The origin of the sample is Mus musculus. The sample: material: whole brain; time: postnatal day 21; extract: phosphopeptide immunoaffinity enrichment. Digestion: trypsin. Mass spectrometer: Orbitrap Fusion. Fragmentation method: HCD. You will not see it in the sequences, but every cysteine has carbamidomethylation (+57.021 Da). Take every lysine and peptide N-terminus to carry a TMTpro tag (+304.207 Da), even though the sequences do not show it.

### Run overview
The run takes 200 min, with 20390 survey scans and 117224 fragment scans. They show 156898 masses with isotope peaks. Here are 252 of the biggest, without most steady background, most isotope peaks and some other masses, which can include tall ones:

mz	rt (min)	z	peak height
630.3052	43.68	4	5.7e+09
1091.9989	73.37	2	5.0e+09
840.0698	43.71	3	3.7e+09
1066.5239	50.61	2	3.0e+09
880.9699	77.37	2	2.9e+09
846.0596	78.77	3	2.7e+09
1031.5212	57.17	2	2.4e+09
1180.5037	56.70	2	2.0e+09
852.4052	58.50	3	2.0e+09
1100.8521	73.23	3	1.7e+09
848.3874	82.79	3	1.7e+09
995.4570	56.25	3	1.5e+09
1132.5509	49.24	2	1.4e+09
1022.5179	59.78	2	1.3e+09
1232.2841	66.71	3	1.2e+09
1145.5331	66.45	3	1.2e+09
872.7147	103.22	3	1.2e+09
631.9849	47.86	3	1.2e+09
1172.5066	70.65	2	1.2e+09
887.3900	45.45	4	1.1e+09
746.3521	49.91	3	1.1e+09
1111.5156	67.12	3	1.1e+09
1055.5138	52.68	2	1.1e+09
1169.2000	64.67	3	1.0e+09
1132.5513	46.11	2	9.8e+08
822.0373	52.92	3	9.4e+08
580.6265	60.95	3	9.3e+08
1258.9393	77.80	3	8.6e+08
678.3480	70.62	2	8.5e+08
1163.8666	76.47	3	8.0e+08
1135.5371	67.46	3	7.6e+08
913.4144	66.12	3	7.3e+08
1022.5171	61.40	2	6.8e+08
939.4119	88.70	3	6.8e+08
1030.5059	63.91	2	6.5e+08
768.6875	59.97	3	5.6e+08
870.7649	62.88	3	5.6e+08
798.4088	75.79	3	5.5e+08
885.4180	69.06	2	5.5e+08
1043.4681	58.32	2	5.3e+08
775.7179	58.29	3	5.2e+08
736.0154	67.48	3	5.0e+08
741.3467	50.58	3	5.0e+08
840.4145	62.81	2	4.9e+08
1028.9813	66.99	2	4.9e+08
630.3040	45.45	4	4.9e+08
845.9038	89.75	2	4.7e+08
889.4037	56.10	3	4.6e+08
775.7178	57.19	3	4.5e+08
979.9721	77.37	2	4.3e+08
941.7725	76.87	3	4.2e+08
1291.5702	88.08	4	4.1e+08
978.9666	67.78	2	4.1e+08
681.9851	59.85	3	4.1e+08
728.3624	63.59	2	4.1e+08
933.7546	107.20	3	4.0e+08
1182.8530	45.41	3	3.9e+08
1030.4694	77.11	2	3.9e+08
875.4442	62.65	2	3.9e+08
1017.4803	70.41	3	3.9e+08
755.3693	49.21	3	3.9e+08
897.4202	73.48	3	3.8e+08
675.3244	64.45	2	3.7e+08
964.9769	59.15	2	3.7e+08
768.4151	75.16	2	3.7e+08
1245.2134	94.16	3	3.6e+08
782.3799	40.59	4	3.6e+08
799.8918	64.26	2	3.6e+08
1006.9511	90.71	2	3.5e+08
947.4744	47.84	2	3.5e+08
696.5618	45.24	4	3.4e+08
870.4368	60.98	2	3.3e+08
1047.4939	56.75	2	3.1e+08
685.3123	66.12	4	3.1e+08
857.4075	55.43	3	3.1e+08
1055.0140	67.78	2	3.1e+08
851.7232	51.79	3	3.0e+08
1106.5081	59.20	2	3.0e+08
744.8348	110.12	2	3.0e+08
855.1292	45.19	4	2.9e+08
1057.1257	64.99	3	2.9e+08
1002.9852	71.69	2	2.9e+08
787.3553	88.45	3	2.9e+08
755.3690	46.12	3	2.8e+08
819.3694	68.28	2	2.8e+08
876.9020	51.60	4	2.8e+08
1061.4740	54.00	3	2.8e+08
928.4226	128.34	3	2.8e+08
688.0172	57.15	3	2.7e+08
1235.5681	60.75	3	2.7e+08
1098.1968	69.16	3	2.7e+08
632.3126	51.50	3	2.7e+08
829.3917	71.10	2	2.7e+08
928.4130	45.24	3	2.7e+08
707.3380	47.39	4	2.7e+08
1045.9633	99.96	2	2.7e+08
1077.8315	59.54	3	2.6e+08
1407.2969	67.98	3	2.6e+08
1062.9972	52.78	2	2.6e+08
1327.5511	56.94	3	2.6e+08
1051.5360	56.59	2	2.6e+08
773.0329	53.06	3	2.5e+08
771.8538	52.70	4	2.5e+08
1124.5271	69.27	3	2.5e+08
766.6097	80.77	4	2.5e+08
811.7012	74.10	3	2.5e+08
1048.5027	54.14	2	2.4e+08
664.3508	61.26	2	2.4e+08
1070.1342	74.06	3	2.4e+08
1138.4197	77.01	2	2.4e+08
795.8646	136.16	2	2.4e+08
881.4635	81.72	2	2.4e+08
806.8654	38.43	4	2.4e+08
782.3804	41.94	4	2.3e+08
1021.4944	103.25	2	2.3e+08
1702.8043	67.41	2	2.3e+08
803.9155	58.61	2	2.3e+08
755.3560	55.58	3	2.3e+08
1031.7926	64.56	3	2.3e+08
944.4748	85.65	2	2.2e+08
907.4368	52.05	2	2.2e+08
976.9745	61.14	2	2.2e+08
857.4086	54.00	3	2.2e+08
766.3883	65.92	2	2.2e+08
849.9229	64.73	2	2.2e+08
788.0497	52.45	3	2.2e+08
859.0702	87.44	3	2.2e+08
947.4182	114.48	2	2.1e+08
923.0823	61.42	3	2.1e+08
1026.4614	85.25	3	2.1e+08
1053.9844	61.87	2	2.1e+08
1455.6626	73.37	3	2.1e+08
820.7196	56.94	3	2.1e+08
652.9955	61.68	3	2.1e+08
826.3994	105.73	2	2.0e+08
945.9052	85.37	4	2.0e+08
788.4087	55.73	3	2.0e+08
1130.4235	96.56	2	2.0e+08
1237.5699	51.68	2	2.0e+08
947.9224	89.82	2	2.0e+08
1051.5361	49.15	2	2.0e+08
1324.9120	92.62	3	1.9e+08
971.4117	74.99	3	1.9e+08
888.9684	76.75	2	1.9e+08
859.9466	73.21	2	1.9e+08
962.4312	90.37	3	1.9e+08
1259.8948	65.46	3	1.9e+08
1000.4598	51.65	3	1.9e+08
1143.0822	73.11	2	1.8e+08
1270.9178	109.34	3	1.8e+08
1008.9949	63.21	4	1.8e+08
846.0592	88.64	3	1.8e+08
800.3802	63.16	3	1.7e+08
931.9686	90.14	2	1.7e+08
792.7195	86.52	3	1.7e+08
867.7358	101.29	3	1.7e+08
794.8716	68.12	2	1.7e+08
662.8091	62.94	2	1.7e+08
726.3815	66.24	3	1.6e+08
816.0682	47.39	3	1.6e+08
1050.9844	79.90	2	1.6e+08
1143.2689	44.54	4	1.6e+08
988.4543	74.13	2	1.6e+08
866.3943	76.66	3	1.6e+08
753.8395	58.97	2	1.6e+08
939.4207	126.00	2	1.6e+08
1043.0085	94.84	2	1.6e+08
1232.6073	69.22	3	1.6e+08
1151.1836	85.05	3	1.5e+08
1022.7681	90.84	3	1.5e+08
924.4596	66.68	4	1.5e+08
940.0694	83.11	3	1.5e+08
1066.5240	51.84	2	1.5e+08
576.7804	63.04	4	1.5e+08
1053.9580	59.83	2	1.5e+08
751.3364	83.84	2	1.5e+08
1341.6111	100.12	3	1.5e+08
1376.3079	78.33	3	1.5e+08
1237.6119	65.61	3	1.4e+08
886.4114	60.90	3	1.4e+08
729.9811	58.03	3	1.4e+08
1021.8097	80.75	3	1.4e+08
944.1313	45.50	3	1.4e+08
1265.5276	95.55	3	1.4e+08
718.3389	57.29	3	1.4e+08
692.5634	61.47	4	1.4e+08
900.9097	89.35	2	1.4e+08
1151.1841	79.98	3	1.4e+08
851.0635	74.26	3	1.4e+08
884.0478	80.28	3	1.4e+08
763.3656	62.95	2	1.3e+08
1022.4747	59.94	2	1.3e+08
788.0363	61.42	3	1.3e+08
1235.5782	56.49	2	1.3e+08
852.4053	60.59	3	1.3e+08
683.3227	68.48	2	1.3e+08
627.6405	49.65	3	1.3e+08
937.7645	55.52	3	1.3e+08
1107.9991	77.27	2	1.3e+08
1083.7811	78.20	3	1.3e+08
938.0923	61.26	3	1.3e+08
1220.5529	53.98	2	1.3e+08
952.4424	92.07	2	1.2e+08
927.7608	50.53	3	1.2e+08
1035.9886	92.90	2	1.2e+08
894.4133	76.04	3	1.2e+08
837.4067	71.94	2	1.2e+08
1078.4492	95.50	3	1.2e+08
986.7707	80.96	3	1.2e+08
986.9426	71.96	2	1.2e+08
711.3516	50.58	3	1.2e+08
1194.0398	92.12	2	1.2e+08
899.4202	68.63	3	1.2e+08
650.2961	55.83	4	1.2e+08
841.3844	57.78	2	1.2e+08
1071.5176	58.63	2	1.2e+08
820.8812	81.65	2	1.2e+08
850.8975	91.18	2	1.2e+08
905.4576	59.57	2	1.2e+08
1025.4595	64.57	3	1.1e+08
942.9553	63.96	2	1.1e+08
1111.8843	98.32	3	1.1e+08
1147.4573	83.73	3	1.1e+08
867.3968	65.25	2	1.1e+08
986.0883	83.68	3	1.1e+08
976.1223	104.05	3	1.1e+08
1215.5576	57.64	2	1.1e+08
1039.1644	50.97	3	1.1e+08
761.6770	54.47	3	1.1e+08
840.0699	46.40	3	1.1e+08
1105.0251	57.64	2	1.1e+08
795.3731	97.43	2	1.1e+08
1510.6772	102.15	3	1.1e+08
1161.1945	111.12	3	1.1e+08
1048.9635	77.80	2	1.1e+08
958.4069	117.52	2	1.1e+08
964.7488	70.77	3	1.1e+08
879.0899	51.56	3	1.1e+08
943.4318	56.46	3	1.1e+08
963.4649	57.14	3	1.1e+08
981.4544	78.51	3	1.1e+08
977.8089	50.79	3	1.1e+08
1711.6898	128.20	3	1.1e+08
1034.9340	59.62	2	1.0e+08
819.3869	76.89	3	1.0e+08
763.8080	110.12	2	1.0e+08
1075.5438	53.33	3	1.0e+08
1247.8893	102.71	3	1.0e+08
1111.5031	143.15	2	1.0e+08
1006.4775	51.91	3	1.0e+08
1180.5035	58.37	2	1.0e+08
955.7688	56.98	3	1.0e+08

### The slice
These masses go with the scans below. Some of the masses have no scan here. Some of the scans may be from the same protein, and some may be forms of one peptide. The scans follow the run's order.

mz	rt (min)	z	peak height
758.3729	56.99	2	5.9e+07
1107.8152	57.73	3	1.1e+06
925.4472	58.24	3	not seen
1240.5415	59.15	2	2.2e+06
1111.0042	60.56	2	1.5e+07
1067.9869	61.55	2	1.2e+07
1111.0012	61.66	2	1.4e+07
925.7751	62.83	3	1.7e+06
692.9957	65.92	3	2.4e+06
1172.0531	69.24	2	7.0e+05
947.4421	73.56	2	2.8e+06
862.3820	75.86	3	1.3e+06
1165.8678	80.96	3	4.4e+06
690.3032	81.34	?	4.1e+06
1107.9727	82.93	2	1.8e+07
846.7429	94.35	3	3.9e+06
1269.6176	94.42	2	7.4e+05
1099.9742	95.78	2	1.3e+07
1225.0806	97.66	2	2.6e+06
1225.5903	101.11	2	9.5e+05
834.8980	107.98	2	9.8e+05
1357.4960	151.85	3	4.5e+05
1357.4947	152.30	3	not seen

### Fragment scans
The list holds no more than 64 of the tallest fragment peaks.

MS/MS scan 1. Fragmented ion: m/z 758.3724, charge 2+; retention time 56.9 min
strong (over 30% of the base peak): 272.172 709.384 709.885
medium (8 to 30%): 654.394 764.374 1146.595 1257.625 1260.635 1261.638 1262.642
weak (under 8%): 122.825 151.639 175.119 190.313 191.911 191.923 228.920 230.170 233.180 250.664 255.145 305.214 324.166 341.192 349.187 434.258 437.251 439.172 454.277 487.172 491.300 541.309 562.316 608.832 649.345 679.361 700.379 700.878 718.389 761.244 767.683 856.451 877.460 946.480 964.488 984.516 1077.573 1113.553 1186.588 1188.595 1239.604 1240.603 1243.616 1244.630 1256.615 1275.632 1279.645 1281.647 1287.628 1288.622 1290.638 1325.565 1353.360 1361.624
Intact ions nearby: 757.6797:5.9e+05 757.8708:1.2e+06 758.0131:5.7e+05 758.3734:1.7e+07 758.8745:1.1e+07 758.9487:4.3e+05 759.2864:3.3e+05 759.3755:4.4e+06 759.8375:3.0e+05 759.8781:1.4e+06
Assignment: EQSDISIS[Phospho]PR [0.99]
Protein: Arginine/serine-rich coiled-coil protein 2 (Rsrc2, S4R2L4)
Ion assignments: 709.885 [parent-H3PO4++ 13C] | 709.384 [parent-H3PO4++] | 272.172 [y2+] | 764.374 [b4+] | 654.394 [y6-H3PO4+] | 1146.595 [b8-H3PO4+] | 175.119 [y1+] | 877.460 [b5+] | 434.258 [b1+] | 964.488 [b6+] | 984.516 [y9-H3PO4+] | 341.192 [y3-H3PO4+] | 255.145 [y2-NH3+] | 562.316 [b2+] | 541.309 [y5-H3PO4+] | 454.277 [y4-H3PO4+] | 856.451 [y8-H3PO4+] | 1077.573 [b7+] | 305.214 [intact tag] | 946.480 [b6-H2O+] | 649.345 [b3+] | 439.172 [y3+]

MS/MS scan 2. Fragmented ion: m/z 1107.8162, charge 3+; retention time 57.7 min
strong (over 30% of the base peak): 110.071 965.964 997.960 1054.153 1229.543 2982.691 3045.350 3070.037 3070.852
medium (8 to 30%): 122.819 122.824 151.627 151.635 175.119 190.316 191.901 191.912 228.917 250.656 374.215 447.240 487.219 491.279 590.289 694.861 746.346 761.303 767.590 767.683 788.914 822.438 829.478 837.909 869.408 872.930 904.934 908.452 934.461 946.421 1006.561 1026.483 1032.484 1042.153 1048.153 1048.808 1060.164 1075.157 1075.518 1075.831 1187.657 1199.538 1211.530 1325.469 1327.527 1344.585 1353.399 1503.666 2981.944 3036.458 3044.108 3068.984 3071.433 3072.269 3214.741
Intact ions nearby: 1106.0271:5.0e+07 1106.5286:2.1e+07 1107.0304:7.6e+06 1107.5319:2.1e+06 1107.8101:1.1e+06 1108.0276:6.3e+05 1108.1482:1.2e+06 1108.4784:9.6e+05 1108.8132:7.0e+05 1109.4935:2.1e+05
Assignment: M[Oxidation]EGAIAISSAHSM[Oxidation]DAADPADAESS[Phospho]SEGAAR [0.55]; else M[Oxidation]EGAIAISSAHSM[Oxidation]DAADPADAES[Phospho]SSEGAAR [0.30]
Protein: Plasma membrane ascorbate-dependent reductase CYBRD1 (Cybrd1, Q925G2)
Ion assignments, assuming the first: 1229.543 [y13-H3PO4+] | 110.071 [imm H] | 997.960 [b17++] | 1327.527 [y13+] | 374.215 [y4+] | 946.421 [y10-H3PO4+] | 746.346 [y8-H3PO4+] | 175.119 [y1+] | 822.438 [b5+] | 694.861 [b11++] | 869.408 [b14++] | 1006.561 [b7+] | 904.934 [b15++] | 1187.657 [b10-CH4SO+] | 590.289 [y6+] | 1075.157 [parent-H3PO4+++] | 829.478 [b6-CH4SO+]

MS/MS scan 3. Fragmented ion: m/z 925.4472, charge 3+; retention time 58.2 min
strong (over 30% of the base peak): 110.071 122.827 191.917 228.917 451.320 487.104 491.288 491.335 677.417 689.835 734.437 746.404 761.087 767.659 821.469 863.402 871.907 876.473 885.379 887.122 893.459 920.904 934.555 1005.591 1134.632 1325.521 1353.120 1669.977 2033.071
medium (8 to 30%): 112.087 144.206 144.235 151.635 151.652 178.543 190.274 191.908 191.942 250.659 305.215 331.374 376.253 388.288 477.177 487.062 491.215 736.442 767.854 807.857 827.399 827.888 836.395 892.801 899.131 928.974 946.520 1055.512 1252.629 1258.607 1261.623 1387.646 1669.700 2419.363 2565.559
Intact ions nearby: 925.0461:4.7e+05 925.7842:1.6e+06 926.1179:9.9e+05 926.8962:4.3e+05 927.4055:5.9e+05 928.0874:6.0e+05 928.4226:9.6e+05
Assignment: ATS[Phospho]AETVESENHEALSGPEK [0.70]; else AT[Phospho]SAETVESENHEALSGPEK [0.25]
Protein: Ubiquitin carboxyl-terminal hydrolase MINDY-1 (Mindy1, Q76LS9)
Ion assignments, assuming the first: 110.071 [imm H] | 821.469 [y5+] | 1005.591 [y7+] | 734.437 [y4+] | 934.555 [y6+] | 451.320 [y1+] | 677.417 [y3+] | 871.907 [b14-H3PO4++] | 885.379 [b13++] | 920.904 [b14++] | 746.404 [b5-H3PO4+] | 1134.632 [y8+] | 836.395 [b13-H3PO4++] | 376.253 [b1+] | 946.520 [b7-H3PO4+] | 892.801 [parent-H3PO4+++] | 305.215 [intact tag]

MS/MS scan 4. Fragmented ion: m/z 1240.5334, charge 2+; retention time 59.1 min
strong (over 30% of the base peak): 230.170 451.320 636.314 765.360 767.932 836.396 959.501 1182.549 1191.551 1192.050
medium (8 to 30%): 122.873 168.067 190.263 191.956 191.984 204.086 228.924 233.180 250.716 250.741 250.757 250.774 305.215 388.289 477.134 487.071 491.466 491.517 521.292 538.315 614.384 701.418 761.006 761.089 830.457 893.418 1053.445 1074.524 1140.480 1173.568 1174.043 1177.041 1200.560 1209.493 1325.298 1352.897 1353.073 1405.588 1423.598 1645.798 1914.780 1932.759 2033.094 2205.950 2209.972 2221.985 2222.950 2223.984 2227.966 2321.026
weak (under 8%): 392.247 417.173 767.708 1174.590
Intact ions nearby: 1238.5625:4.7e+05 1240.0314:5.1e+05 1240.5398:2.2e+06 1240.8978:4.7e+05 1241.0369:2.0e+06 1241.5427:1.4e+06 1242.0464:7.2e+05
Assignment: SEDEAGCSS[Phospho]VDEESYK [0.95]
Protein: Arginine/serine-rich coiled-coil protein 2 (Rsrc2, S4R2L4)
Ion assignments: 1192.050 [parent-H3PO4++ 13C] | 1191.551 [parent-H3PO4++] | 451.320 [y1+] | 636.314 [b3+] | 959.501 [y5+] | 836.396 [b5+] | 765.360 [b4+] | 701.418 [y3+] | 614.384 [y2+] | 305.215 [intact tag] | 1053.445 [b7+] | 830.457 [y4+] | 893.418 [b6+] | 1074.524 [y6+] | 1209.493 [b9-H3PO4+] | 521.292 [b2+] | 1140.480 [b8+] | 1423.598 [b11-H3PO4+] | 392.247 [b1+]

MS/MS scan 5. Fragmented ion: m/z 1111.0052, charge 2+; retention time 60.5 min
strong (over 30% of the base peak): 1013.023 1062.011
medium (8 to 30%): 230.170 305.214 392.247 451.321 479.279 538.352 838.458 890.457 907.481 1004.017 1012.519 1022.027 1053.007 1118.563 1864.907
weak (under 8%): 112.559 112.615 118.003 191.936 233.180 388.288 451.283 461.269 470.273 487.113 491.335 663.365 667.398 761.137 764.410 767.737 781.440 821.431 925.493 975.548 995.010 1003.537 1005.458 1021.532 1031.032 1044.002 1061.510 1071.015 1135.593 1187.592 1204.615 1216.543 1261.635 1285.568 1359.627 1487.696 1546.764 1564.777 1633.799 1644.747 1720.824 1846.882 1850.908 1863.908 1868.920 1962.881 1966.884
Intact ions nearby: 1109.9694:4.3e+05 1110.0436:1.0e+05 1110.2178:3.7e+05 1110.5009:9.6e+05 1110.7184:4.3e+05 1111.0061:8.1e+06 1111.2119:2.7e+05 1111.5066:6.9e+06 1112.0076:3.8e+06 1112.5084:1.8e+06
Assignment: SSPSTGS[Phospho]LDS[Phospho]GNESK [0.99]
Protein: Arf-GAP with coiled-coil, ANK repeat and PH domain-containing protein 2 (Acap2, Q6ZQK5)
Ion assignments: 1062.011 [parent-H3PO4++] | 479.279 [b2+] | 392.247 [b1+] | 538.352 [y2+] | 838.458 [y5+] | 451.321 [y1+] | 305.214 [intact tag] | 907.481 [y6-H3PO4+] | 890.457 [b7-H3PO4+] | 1118.563 [b9-H3PO4+] | 461.269 [b2-H2O+] | 1005.458 [y6+] | 1003.537 [b8-H3PO4+] | 663.365 [b4+] | 764.410 [b5+] | 821.431 [b6+] | 667.398 [y3+] | 1135.593 [y8-H3PO4+] | 1644.747 [y13-H3PO4+] | 781.440 [y4+] | 1216.543 [b9+] | 451.283 [a2+] | 1285.568 [b10-H3PO4+]

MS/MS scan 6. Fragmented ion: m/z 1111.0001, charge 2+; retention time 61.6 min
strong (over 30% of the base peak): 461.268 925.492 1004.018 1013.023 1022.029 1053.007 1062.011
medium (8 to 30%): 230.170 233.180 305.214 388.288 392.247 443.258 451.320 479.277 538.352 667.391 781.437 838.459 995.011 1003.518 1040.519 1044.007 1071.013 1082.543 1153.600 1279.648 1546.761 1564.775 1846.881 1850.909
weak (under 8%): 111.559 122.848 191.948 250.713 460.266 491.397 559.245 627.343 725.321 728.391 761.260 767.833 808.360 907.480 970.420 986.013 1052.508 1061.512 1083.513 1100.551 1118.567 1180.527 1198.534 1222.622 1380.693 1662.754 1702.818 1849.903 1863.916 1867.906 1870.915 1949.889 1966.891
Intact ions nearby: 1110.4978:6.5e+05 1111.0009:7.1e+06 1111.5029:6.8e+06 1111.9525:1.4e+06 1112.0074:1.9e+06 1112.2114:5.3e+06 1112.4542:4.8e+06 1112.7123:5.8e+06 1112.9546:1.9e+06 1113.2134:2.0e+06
The same precursor as scan 5. A modification may sit on another residue here, which would move the fragments between the two sites. The peaks in common include that scan's b1+, y1+, y2+, y3+, y4+ and y5+.
Assignment: SS[Phospho]PSTGS[Phospho]LDSGNESK [0.95]
Protein: Arf-GAP with coiled-coil, ANK repeat and PH domain-containing protein 2 (Acap2, Q6ZQK5)
Ion assignments: 461.268 [b2-H3PO4+] | 1062.011 [parent-H3PO4++] | 925.492 [y6+] | 1564.775 [y13-H3PO4+] | 538.352 [y2+] | 305.214 [intact tag] | 392.247 [b1+] | 451.320 [y1+] | 1279.648 [y10-H3PO4+] | 838.459 [y5+] | 1040.519 [y7+] | 667.391 [y3+] | 1153.600 [y8+] | 781.437 [y4+] | 1198.534 [b9-H3PO4+] | 1380.693 [y11-H3PO4+] | 725.321 [b4-H2O+] | 1222.622 [y9-H3PO4+] | 907.480 [y6-H2O+] | 1083.513 [b8-H3PO4+] | 1662.754 [y13+] | 559.245 [b2+] | 970.420 [b7-H3PO4+]

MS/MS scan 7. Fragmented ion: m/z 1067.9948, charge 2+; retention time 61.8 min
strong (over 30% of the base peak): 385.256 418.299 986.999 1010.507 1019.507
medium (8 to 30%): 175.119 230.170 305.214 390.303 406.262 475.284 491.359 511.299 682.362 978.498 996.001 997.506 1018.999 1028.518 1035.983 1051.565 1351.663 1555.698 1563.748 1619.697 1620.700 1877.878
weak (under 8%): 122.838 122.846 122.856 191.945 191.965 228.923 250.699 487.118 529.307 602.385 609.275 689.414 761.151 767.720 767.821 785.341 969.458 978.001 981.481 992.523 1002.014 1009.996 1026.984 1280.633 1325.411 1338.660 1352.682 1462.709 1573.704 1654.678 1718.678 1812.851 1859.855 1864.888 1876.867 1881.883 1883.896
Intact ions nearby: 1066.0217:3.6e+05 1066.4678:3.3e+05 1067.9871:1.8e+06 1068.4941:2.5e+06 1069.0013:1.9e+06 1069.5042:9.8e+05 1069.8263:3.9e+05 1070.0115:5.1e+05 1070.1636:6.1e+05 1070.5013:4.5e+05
Assignment: LPSSSSEM[Oxidation]GSQDGS[Phospho]PLR [0.90]
Protein: Glutathione hydrolase 7 (Ggt7, Q99JP7)
Ion assignments: 418.299 [b1+] | 1019.507 [parent-H3PO4++ 13C] | 385.256 [y3+] | 390.303 [a1+] | 1018.999 [parent-H3PO4++] | 511.299 [y5-H3PO4+] | 305.214 [intact tag] | 175.119 [y1+] | 1620.700 [y16-H3PO4+ 13C] | 1035.983 [parent-CH4SO++] | 1619.697 [y16-H3PO4+] | 602.385 [b3+] | 609.275 [y5+] | 992.523 [b7+] | 689.414 [b4+]

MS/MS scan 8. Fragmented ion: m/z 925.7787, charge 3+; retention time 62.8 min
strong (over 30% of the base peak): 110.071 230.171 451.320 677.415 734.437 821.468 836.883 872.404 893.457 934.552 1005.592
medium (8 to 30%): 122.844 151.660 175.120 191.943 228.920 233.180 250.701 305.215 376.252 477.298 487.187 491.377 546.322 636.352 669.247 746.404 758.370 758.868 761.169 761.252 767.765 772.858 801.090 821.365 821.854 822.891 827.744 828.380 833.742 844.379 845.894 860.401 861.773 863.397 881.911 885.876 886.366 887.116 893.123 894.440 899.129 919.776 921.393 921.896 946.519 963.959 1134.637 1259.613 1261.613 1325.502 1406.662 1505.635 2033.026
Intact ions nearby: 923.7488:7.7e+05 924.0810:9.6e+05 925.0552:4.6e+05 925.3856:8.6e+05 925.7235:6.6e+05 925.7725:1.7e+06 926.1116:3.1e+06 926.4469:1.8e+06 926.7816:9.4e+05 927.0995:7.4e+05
Assignment: ATS[Phospho]AETVESEN[Deamidated]HEALSGPEK [0.90]
Protein: Ubiquitin carboxyl-terminal hydrolase MINDY-1 (Mindy1, Q76LS9)
Ion assignments: 821.468 [y5+] | 734.437 [y4+] | 110.071 [imm H] | 677.415 [y3+] | 1005.592 [y7+] | 893.457 [parent-H3PO4+++ 13C] | 451.320 [y1+] | 836.883 [b13-H3PO4++] | 872.404 [b14-H3PO4++] | 934.552 [y6+] | 885.876 [b13++] | 305.215 [intact tag] | 1406.662 [b11-H3PO4+] | 921.896 [b14++ 13C] | 376.252 [b1+] | 1134.637 [y8+] | 893.123 [parent-H3PO4+++] | 946.519 [b7-H3PO4+] | 546.322 [b3-H3PO4+] | 746.404 [b5-H3PO4+] | 844.379 [b5+] | 477.298 [b2+] | 636.352 [y9++] | 921.393 [b14++] | 919.776 [parent-H2O+++]

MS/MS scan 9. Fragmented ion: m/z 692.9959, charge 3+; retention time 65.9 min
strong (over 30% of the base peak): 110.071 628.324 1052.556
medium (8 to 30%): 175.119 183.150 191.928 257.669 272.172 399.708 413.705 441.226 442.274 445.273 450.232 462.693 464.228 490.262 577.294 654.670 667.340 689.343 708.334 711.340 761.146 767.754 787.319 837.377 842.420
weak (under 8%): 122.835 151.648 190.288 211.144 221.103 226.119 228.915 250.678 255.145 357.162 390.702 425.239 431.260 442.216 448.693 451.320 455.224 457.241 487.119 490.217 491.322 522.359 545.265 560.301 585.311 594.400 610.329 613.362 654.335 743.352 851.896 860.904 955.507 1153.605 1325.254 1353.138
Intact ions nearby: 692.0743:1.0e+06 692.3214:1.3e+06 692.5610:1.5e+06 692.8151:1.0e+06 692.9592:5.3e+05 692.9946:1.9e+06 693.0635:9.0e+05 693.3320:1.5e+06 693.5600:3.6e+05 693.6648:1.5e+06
Assignment: GS[Phospho]EEHTPLVDPQMPR [0.99]
Protein: Tubby-related protein 3 (Tulp3, O88413)
Ion assignments: 628.324 [y5+] | 110.071 [imm H] | 1052.556 [y9+] | 689.343 [b4-H3PO4+] | 413.705 [b5-H3PO4++] | 464.228 [b6-H3PO4++] | 175.119 [y1+] | 462.693 [b5++] | 787.319 [b4+] | 272.172 [y2+] | 842.420 [y7+] | 183.150 [PL-CO internal] | 560.301 [b3-H3PO4+] | 211.144 [PL internal] | 743.352 [y6+] | 425.239 [PLVD internal] | 955.507 [y8+] | 255.145 [y2-NH3+] | 226.119 [PQ internal] | 431.260 [b2-H3PO4+] | 1153.605 [y10+] | 357.162 [PQM internal]

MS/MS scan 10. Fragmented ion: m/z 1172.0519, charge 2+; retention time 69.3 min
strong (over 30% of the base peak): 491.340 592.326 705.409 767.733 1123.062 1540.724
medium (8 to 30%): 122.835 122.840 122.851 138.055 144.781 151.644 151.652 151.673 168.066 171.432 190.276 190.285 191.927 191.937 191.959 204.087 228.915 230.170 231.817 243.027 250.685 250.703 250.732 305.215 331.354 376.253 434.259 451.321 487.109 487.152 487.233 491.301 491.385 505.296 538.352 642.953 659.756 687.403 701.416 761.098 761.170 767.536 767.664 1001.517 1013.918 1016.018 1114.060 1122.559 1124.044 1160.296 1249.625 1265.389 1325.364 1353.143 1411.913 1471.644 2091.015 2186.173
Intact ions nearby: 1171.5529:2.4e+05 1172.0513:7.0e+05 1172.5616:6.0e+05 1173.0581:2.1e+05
Assignment: AESLPS[Phospho]DEEGENYSK [0.99]
Protein: Proenkephalin-A (Penk, P22005)
Ion assignments: 1123.062 [parent-H3PO4++] | 705.409 [b4+] | 592.326 [b3+] | 1540.724 [y11-H3PO4+] | 451.321 [y1+] | 687.403 [b4-H2O+] | 538.352 [y2+] | 376.253 [b1+] | 505.296 [b2+] | 701.416 [y3+] | 305.215 [intact tag] | 1001.517 [y6+]

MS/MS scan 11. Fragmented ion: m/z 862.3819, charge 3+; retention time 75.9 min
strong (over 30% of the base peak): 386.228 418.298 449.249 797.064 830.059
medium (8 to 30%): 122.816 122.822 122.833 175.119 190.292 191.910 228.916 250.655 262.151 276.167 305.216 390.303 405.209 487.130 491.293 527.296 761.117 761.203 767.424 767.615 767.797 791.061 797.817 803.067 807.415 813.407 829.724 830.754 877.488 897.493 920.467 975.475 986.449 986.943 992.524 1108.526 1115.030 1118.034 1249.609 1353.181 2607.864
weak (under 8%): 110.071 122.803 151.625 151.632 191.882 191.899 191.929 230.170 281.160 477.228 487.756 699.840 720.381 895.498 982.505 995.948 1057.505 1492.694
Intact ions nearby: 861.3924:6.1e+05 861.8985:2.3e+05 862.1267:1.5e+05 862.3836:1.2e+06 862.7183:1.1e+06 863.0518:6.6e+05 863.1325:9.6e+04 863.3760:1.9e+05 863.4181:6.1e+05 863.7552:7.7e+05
Assignment: LPSSSSEMGS[Phospho]QDGS[Phospho]PLRETR [0.45]; else LPS[Phospho]SSSEMGSQDGS[Phospho]PLRETR [0.20]; else LPSS[Phospho]SSEMGSQDGS[Phospho]PLRETR [0.10]; else LPSSS[Phospho]SEMGSQDGS[Phospho]PLRETR [0.10]
Protein: Glutathione hydrolase 7 (Ggt7, Q99JP7), if the peptide is right
Ion assignments, assuming the first: 418.298 [b1+] | 449.249 [y8-H3PO4++] | 386.228 [y6++] | 830.059 [parent-H3PO4+++ 13C] | 276.167 [y2+] | 992.524 [b7+] | 829.724 [parent-H3PO4+++] | 390.303 [a1+] | 175.119 [y1+] | 305.216 [intact tag] | 405.209 [y3+] | 897.493 [y8-H3PO4+] | 1249.609 [b10-H3PO4+] | 281.160 [y4++] | 1492.694 [b12-H3PO4+]

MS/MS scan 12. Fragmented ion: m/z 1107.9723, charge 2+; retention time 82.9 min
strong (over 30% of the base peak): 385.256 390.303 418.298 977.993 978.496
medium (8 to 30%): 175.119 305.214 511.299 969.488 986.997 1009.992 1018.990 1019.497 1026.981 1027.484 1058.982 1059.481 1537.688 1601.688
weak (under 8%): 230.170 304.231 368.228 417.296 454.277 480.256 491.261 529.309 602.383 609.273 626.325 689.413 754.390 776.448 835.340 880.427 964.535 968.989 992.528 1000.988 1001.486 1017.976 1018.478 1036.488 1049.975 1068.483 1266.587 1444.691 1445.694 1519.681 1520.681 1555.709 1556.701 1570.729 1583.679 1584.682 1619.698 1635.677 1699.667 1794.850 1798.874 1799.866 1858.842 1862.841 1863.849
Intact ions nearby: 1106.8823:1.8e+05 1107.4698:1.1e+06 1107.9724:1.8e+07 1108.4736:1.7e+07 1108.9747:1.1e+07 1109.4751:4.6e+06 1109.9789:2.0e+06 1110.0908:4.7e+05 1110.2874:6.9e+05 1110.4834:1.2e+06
Against scan 7, the neutral mass is about 79.95 Da heavier. Recurring here: scan 7's b1+, b3+, b4+, b7+, y1+, y3+ and y5+.
Assignment: LPSSSSEM[Oxidation]GS[Phospho]QDGS[Phospho]PLR [0.85]; else LPSSSS[Phospho]EM[Oxidation]GSQDGS[Phospho]PLR [0.10]
Protein: Glutathione hydrolase 7 (Ggt7, Q99JP7)
Ion assignments, assuming the first: 418.298 [b1+] | 385.256 [y3+] | 390.303 [a1+] | 511.299 [y5-H3PO4+] | 305.214 [intact tag] | 1059.481 [parent-H3PO4++ 13C] | 175.119 [y1+] | 1058.982 [parent-H3PO4++] | 609.273 [y5+] | 602.383 [b3+] | 1699.667 [y16-H3PO4+] | 992.528 [b7+] | 754.390 [y7-H3PO4+] | 689.413 [b4+] | 454.277 [y4-H3PO4+] | 626.325 [y6-H3PO4+] | 776.448 [b5+] | 835.340 [y7-NH3+] | 368.228 [y3-NH3+]

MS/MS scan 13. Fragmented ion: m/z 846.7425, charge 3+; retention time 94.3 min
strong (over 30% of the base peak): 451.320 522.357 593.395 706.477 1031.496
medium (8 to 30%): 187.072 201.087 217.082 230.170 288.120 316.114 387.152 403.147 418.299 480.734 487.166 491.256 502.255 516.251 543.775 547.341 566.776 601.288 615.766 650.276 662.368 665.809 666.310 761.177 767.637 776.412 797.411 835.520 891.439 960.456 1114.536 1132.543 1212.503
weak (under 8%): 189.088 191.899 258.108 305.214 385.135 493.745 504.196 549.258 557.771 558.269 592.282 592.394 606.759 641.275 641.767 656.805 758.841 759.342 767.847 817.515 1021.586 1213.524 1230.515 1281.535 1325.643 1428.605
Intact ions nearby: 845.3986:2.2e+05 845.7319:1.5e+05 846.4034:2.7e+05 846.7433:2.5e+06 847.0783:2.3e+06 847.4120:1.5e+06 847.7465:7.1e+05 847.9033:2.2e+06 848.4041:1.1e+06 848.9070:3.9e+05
Assignment: LEDNDS[Phospho]ATSEADAEIAAK [0.99]
Protein: Centrosomal protein of 41 kDa (Cep41, Q99NF3)
Ion assignments: 593.395 [y3+] | 522.357 [y2+] | 451.320 [y1+] | 1031.496 [b7-H3PO4+] | 706.477 [y4+] | 835.520 [y5+] | 1132.543 [b8-H3PO4+] | 960.456 [b6-H3PO4+] | 547.341 [b2+] | 403.147 [SEAD internal] | 201.087 [EA internal] | 1212.503 [b8-H2O+] | 288.120 [SEA internal] | 891.439 [b5+] | 662.368 [b3+] | 776.412 [b4+] | 316.114 [EAD internal] | 418.299 [b1+] | 187.072 [AD internal] | 217.082 [SE internal] | 387.152 [EADA internal] | 1021.586 [y7+] | 258.108 [ADA internal] | 189.088 [TS internal] | 1230.515 [b8+] | 305.214 [intact tag] | 817.515 [y5-H2O+]

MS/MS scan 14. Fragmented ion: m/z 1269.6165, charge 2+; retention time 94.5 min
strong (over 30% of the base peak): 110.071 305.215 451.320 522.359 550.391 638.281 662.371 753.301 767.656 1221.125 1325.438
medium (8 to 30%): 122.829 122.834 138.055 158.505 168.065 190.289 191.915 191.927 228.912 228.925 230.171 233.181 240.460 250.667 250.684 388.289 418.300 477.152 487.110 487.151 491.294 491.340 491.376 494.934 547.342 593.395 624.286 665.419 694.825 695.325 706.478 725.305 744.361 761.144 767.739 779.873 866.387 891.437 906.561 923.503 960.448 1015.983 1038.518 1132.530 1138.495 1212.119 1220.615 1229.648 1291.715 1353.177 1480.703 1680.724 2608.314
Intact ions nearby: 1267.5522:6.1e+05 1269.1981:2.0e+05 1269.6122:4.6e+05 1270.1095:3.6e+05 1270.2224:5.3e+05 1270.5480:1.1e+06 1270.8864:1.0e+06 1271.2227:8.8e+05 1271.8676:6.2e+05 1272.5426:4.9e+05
Same neutral mass as scan 13, in a different charge state and at about the same time. The peaks in common include that scan's b1+, b2+, b3+, b5+, y1+, y2+, y3+ and y4+.
Assignment: LEDNDS[Phospho]ATSEADAEIAAK [0.80]; else LEDNDSAT[Phospho]SEADAEIAAK [0.10]; else LEDNDSATS[Phospho]EADAEIAAK [0.10]
Protein: Centrosomal protein of 41 kDa (Cep41, Q99NF3)
Ion assignments, assuming the first: 451.320 [y1+] | 522.359 [y2+] | 305.215 [intact tag] | 662.371 [b3+] | 593.395 [y3+] | 1220.615 [parent-H3PO4++] | 418.300 [b1+] | 906.561 [y6+] | 706.478 [y4+] | 891.437 [b5+] | 547.342 [b2+] | 960.448 [b6-H3PO4+]

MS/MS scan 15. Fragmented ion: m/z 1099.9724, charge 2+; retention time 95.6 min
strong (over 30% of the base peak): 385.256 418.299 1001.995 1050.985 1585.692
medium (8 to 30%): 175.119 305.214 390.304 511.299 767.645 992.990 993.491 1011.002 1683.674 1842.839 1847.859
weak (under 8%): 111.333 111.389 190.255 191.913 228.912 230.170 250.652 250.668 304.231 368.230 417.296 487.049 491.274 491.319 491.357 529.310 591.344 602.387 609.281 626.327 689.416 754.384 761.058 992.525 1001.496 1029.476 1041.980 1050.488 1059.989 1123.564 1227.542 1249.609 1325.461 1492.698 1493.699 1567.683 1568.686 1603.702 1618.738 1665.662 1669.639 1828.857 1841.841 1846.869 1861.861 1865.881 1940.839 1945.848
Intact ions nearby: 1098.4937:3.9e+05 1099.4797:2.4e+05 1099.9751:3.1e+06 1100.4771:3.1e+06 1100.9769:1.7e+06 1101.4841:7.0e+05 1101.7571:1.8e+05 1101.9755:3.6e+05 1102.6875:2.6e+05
Compared with scan 12, this peptide measures about 16.00 Da lighter. Shared peaks include that scan's b1+, b3+, b4+, b7+, y1+, y3+ and y5+.
Assignment: LPSSSSEMGS[Phospho]QDGS[Phospho]PLR [0.90]
Protein: Glutathione hydrolase 7 (Ggt7, Q99JP7)
Ion assignments: 418.299 [b1+] | 385.256 [y3+] | 1050.985 [parent-H3PO4++] | 390.304 [a1+] | 511.299 [y5-H3PO4+] | 175.119 [y1+] | 305.214 [intact tag] | 1683.674 [y16-H3PO4+] | 609.281 [y5+] | 992.525 [b7+] | 1123.564 [b8+] | 689.416 [b4+] | 1493.699 [b12-H3PO4+ 13C] | 626.327 [y6-H3PO4+] | 754.384 [y7-H3PO4+] | 1492.698 [b12-H3PO4+] | 602.387 [b3+] | 368.230 [y3-NH3+] | 1249.609 [b10-H3PO4+]

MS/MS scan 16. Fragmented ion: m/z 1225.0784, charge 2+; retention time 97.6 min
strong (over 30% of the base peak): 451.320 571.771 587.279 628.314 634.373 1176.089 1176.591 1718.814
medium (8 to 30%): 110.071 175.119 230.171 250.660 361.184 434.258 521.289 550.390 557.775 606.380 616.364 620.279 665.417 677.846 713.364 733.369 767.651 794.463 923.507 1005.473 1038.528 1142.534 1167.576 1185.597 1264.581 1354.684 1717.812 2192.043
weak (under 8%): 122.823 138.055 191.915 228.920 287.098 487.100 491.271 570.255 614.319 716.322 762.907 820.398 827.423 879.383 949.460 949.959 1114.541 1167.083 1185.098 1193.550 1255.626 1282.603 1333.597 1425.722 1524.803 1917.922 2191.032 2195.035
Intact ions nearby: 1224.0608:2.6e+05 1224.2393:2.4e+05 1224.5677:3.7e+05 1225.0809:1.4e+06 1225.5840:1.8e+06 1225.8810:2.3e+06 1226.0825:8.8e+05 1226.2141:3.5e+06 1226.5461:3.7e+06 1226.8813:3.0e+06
Assignment: ESLPSTVS[Phospho]ANSLYEPEGER [0.40]; else ESLPS[Phospho]TVSANSLYEPEGER [0.40]; else ESLPST[Phospho]VSANSLYEPEGER [0.15]
Protein: Arf-GAP with coiled-coil, ANK repeat and PH domain-containing protein 2 (Acap2, Q6ZQK5)
Ion assignments, assuming the first: 1176.591 [parent-H3PO4++ 13C] | 1176.089 [parent-H3PO4++] | 634.373 [b3+] | 1718.814 [y16-H3PO4+ 13C] | 587.279 [y5+] | 521.289 [b2+] | 1717.812 [y16-H3PO4+] | 434.258 [b1+] | 606.380 [a3+] | 175.119 [y1+] | 361.184 [y3+] | 1264.581 [y11+] | 616.364 [b3-H2O+] | 1333.597 [y12-H3PO4+] | 716.322 [y6+] | 1917.922 [y18-H3PO4+] | 570.255 [y5-NH3+] | 879.383 [y7+] | 1193.550 [y10+]

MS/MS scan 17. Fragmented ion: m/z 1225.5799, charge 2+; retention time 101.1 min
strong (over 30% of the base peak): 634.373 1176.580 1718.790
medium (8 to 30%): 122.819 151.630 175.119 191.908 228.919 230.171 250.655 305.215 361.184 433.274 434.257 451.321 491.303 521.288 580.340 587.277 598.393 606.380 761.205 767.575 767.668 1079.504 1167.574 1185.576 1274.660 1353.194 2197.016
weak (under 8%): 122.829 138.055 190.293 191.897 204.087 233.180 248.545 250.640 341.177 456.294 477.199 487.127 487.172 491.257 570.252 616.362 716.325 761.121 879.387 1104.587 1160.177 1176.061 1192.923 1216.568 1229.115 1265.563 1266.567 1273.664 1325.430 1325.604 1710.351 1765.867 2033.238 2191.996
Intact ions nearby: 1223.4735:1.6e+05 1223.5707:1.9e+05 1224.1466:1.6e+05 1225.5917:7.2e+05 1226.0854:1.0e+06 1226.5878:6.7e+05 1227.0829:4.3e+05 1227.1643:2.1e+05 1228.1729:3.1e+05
Assignment: ESLPS[Phospho]TVSAN[Deamidated]SLYEPEGER [0.90]
Protein: Arf-GAP with coiled-coil, ANK repeat and PH domain-containing protein 2 (Acap2, Q6ZQK5)
Ion assignments: 1176.580 [parent-H3PO4++] | 634.373 [b3+] | 1718.790 [y16-H3PO4+] | 587.277 [y5+] | 1079.504 [y9+] | 521.288 [b2+] | 434.257 [b1+] | 175.119 [y1+] | 606.380 [a3+] | 305.215 [intact tag] | 361.184 [y3+] | 1185.576 [b8+] | 1167.574 [b8-H2O+] | 1274.660 [b10-H3PO4+ 13C] | 1273.664 [b10-H3PO4+] | 1765.867 [b14-H3PO4+] | 716.325 [y6+] | 879.387 [y7+] | 1266.567 [y11+ 13C] | 1216.568 [parent-H2O++] | 1265.563 [y11+] | 570.252 [y5-NH3+] | 616.362 [b3-H2O+]

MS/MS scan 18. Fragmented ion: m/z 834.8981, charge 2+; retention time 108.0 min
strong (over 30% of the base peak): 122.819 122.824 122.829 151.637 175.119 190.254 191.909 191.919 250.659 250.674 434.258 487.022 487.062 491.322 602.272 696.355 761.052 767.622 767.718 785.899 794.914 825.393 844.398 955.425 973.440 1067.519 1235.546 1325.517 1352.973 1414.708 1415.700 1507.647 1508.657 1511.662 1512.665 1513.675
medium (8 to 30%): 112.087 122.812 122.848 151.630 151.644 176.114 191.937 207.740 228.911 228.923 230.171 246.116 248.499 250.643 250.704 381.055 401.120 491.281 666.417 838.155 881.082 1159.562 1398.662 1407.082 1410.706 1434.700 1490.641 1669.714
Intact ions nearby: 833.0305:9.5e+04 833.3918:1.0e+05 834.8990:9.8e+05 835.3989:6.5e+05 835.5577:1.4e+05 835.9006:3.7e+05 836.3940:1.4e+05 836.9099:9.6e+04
Assignment: EFDEIELAY[Phospho]R [0.99]
Protein: Glutamate receptor ionotropic, NMDA 2B (Grin2b, Q01097)
Ion assignments: 602.272 [y4+] | 973.440 [y7+] | 1067.519 [b6+] | 1235.546 [y9+] | 175.119 [y1+] | 955.425 [y7-H2O+] | 785.899 [parent-H3PO4++] | 696.355 [b3+] | 844.398 [y6+] | 825.393 [b4+] | 434.258 [b1+] | 401.120 [y2-NH3+] | 112.087 [imm R-NH3]

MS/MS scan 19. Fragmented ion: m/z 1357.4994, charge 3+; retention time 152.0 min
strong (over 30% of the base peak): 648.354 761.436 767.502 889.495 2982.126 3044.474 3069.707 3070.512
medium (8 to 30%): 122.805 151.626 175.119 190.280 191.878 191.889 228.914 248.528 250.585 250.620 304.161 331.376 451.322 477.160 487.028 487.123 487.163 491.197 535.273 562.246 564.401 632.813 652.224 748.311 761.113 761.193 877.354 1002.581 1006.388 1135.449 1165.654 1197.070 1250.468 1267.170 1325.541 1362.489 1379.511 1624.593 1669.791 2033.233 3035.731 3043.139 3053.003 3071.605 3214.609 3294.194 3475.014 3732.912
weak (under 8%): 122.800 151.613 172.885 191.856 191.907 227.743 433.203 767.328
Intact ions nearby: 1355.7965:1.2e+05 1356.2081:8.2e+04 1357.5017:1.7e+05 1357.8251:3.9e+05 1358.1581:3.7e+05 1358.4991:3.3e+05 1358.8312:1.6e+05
Assignment: DDLLQLYS[Phospho]DS[Phospho]DDDDDEEDEEDEEEGEEEER [0.90]; else DDLLQLY[Phospho]S[Phospho]DSDDDDDEEDEEDEEEGEEEER [0.05]
Protein: Huntingtin-associated protein 1 (Hap1, O35668)
Ion assignments, assuming the first: 889.495 [b5+] | 648.354 [b3+] | 761.436 [b4+] | 748.311 [y6+] | 1002.581 [b6+] | 1250.468 [y10+] | 877.354 [y7+] | 175.119 [y1+] | 1006.388 [y8+] | 304.161 [y2+] | 535.273 [b2+] | 562.246 [y4+] | 1165.654 [b7+] | 1135.449 [y9+] | 1379.511 [y11+] | 1362.489 [y11-NH3+] | 433.203 [y3+]

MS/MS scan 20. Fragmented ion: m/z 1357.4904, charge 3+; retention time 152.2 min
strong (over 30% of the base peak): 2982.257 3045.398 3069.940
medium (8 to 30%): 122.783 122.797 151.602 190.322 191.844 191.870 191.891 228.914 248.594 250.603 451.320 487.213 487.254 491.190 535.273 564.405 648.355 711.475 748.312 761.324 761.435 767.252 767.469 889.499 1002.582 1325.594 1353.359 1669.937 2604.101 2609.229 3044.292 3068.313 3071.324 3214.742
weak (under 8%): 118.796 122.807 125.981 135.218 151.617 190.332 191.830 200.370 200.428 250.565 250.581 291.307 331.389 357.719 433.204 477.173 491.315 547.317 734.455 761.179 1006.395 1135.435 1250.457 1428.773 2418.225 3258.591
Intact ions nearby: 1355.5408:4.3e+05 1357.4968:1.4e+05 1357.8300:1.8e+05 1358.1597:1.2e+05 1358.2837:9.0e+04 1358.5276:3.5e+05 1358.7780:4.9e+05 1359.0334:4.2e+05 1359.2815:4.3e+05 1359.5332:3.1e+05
Assignment: DDLLQLYS[Phospho]DS[Phospho]DDDDDEEDEEDEEEGEEEER [0.45]; else DDLLQLY[Phospho]S[Phospho]DSDDDDDEEDEEDEEEGEEEER [0.25]; else DDLLQLY[Phospho]SDS[Phospho]DDDDDEEDEEDEEEGEEEER [0.20]
Protein: Huntingtin-associated protein 1 (Hap1, O35668)
Ion assignments, assuming the first: 761.435 [b4+] | 889.499 [b5+] | 1002.582 [b6+] | 748.312 [y6+] | 535.273 [b2+] | 648.355 [b3+] | 1135.435 [y9+] | 1006.395 [y8+] | 433.204 [y3+] | 1250.457 [y10+]

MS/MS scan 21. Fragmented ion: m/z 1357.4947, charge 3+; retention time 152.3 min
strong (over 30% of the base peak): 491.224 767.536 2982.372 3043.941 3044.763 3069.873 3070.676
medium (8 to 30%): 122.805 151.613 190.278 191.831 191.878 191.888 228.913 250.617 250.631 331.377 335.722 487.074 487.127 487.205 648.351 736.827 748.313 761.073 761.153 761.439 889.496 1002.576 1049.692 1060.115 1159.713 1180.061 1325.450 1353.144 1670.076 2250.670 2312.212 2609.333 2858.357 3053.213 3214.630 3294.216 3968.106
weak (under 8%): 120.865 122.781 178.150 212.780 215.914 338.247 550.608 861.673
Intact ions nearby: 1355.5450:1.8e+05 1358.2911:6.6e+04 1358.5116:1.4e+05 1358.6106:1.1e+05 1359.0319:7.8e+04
Assignment: DDLLQLYS[Phospho]DS[Phospho]DDDDDEEDEEDEEEGEEEER [0.25]; else DDLLQLY[Phospho]S[Phospho]DSDDDDDEEDEEDEEEGEEEER [0.20]; else DDLLQLY[Phospho]SDS[Phospho]DDDDDEEDEEDEEEGEEEER [0.15]
Protein: Huntingtin-associated protein 1 (Hap1, O35668), if the peptide is right
Ion assignments, assuming the first: 1002.576 [b6+] | 748.313 [y6+] | 889.496 [b5+] | 761.439 [b4+] | 648.351 [b3+]

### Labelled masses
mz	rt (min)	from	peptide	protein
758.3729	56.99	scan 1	EQSDISIS[Phospho]PR	Rsrc2
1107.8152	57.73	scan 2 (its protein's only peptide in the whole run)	M[Oxidation]EGAIAISSAHSM[Oxidation]DAADPADAESS[Phospho]SEGAAR (site uncertain)	Cybrd1 (rests on one peptide)
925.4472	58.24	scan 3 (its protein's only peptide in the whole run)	ATS[Phospho]AETVESENHEALSGPEK (site uncertain)	Mindy1 (rests on one peptide)
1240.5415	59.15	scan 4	SEDEAGCSS[Phospho]VDEESYK	Rsrc2
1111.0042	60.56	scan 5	SSPSTGS[Phospho]LDS[Phospho]GNESK	Acap2
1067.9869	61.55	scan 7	LPSSSSEM[Oxidation]GSQDGS[Phospho]PLR	Ggt7
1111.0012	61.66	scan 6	SS[Phospho]PSTGS[Phospho]LDSGNESK	Acap2
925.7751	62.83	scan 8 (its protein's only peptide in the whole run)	ATS[Phospho]AETVESEN[Deamidated]HEALSGPEK	Mindy1 (rests on one peptide)
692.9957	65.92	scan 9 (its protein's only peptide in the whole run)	GS[Phospho]EEHTPLVDPQMPR	Tulp3 (rests on one peptide)
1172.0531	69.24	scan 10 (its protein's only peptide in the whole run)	AESLPS[Phospho]DEEGENYSK	Penk (rests on one peptide)
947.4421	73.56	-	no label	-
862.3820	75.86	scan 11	LPSSSSEMGS[Phospho]QDGS[Phospho]PLRETR (only a guess)	Ggt7, if the peptide is right
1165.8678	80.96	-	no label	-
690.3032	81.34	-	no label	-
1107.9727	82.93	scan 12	LPSSSSEM[Oxidation]GS[Phospho]QDGS[Phospho]PLR (site uncertain)	Ggt7
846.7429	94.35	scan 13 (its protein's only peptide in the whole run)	LEDNDS[Phospho]ATSEADAEIAAK	Cep41 (rests on one peptide)
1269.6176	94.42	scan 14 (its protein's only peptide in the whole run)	LEDNDS[Phospho]ATSEADAEIAAK (site uncertain)	Cep41 (rests on one peptide)
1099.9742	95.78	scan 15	LPSSSSEMGS[Phospho]QDGS[Phospho]PLR	Ggt7
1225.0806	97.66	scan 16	ESLPSTVS[Phospho]ANSLYEPEGER (site uncertain)	Acap2
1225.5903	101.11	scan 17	ESLPS[Phospho]TVSAN[Deamidated]SLYEPEGER	Acap2
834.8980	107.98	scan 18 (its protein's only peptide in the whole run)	EFDEIELAY[Phospho]R	Grin2b (rests on one peptide)
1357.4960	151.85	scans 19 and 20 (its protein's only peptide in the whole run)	DDLLQLYS[Phospho]DS[Phospho]DDDDDEEDEEDEEEGEEEER (site uncertain)	Hap1 (rests on one peptide)
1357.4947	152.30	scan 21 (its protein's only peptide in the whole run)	DDLLQLYS[Phospho]DS[Phospho]DDDDDEEDEEDEEEGEEEER (only a guess)	Hap1, if the peptide is right (rests on one peptide)

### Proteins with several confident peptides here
- Scans 1 and 4: 2 peptides of Arginine/serine-rich coiled-coil protein 2 (Rsrc2, S4R2L4). These scans cover residues 25-34 and 376-391 of its 434 residues.
- Scans 5, 6, 16 and 17: 2 peptides of Arf-GAP with coiled-coil, ANK repeat and PH domain-containing protein 2 (Acap2, Q6ZQK5). These scans cover residues 378-392 and 566-584 of its 770 residues.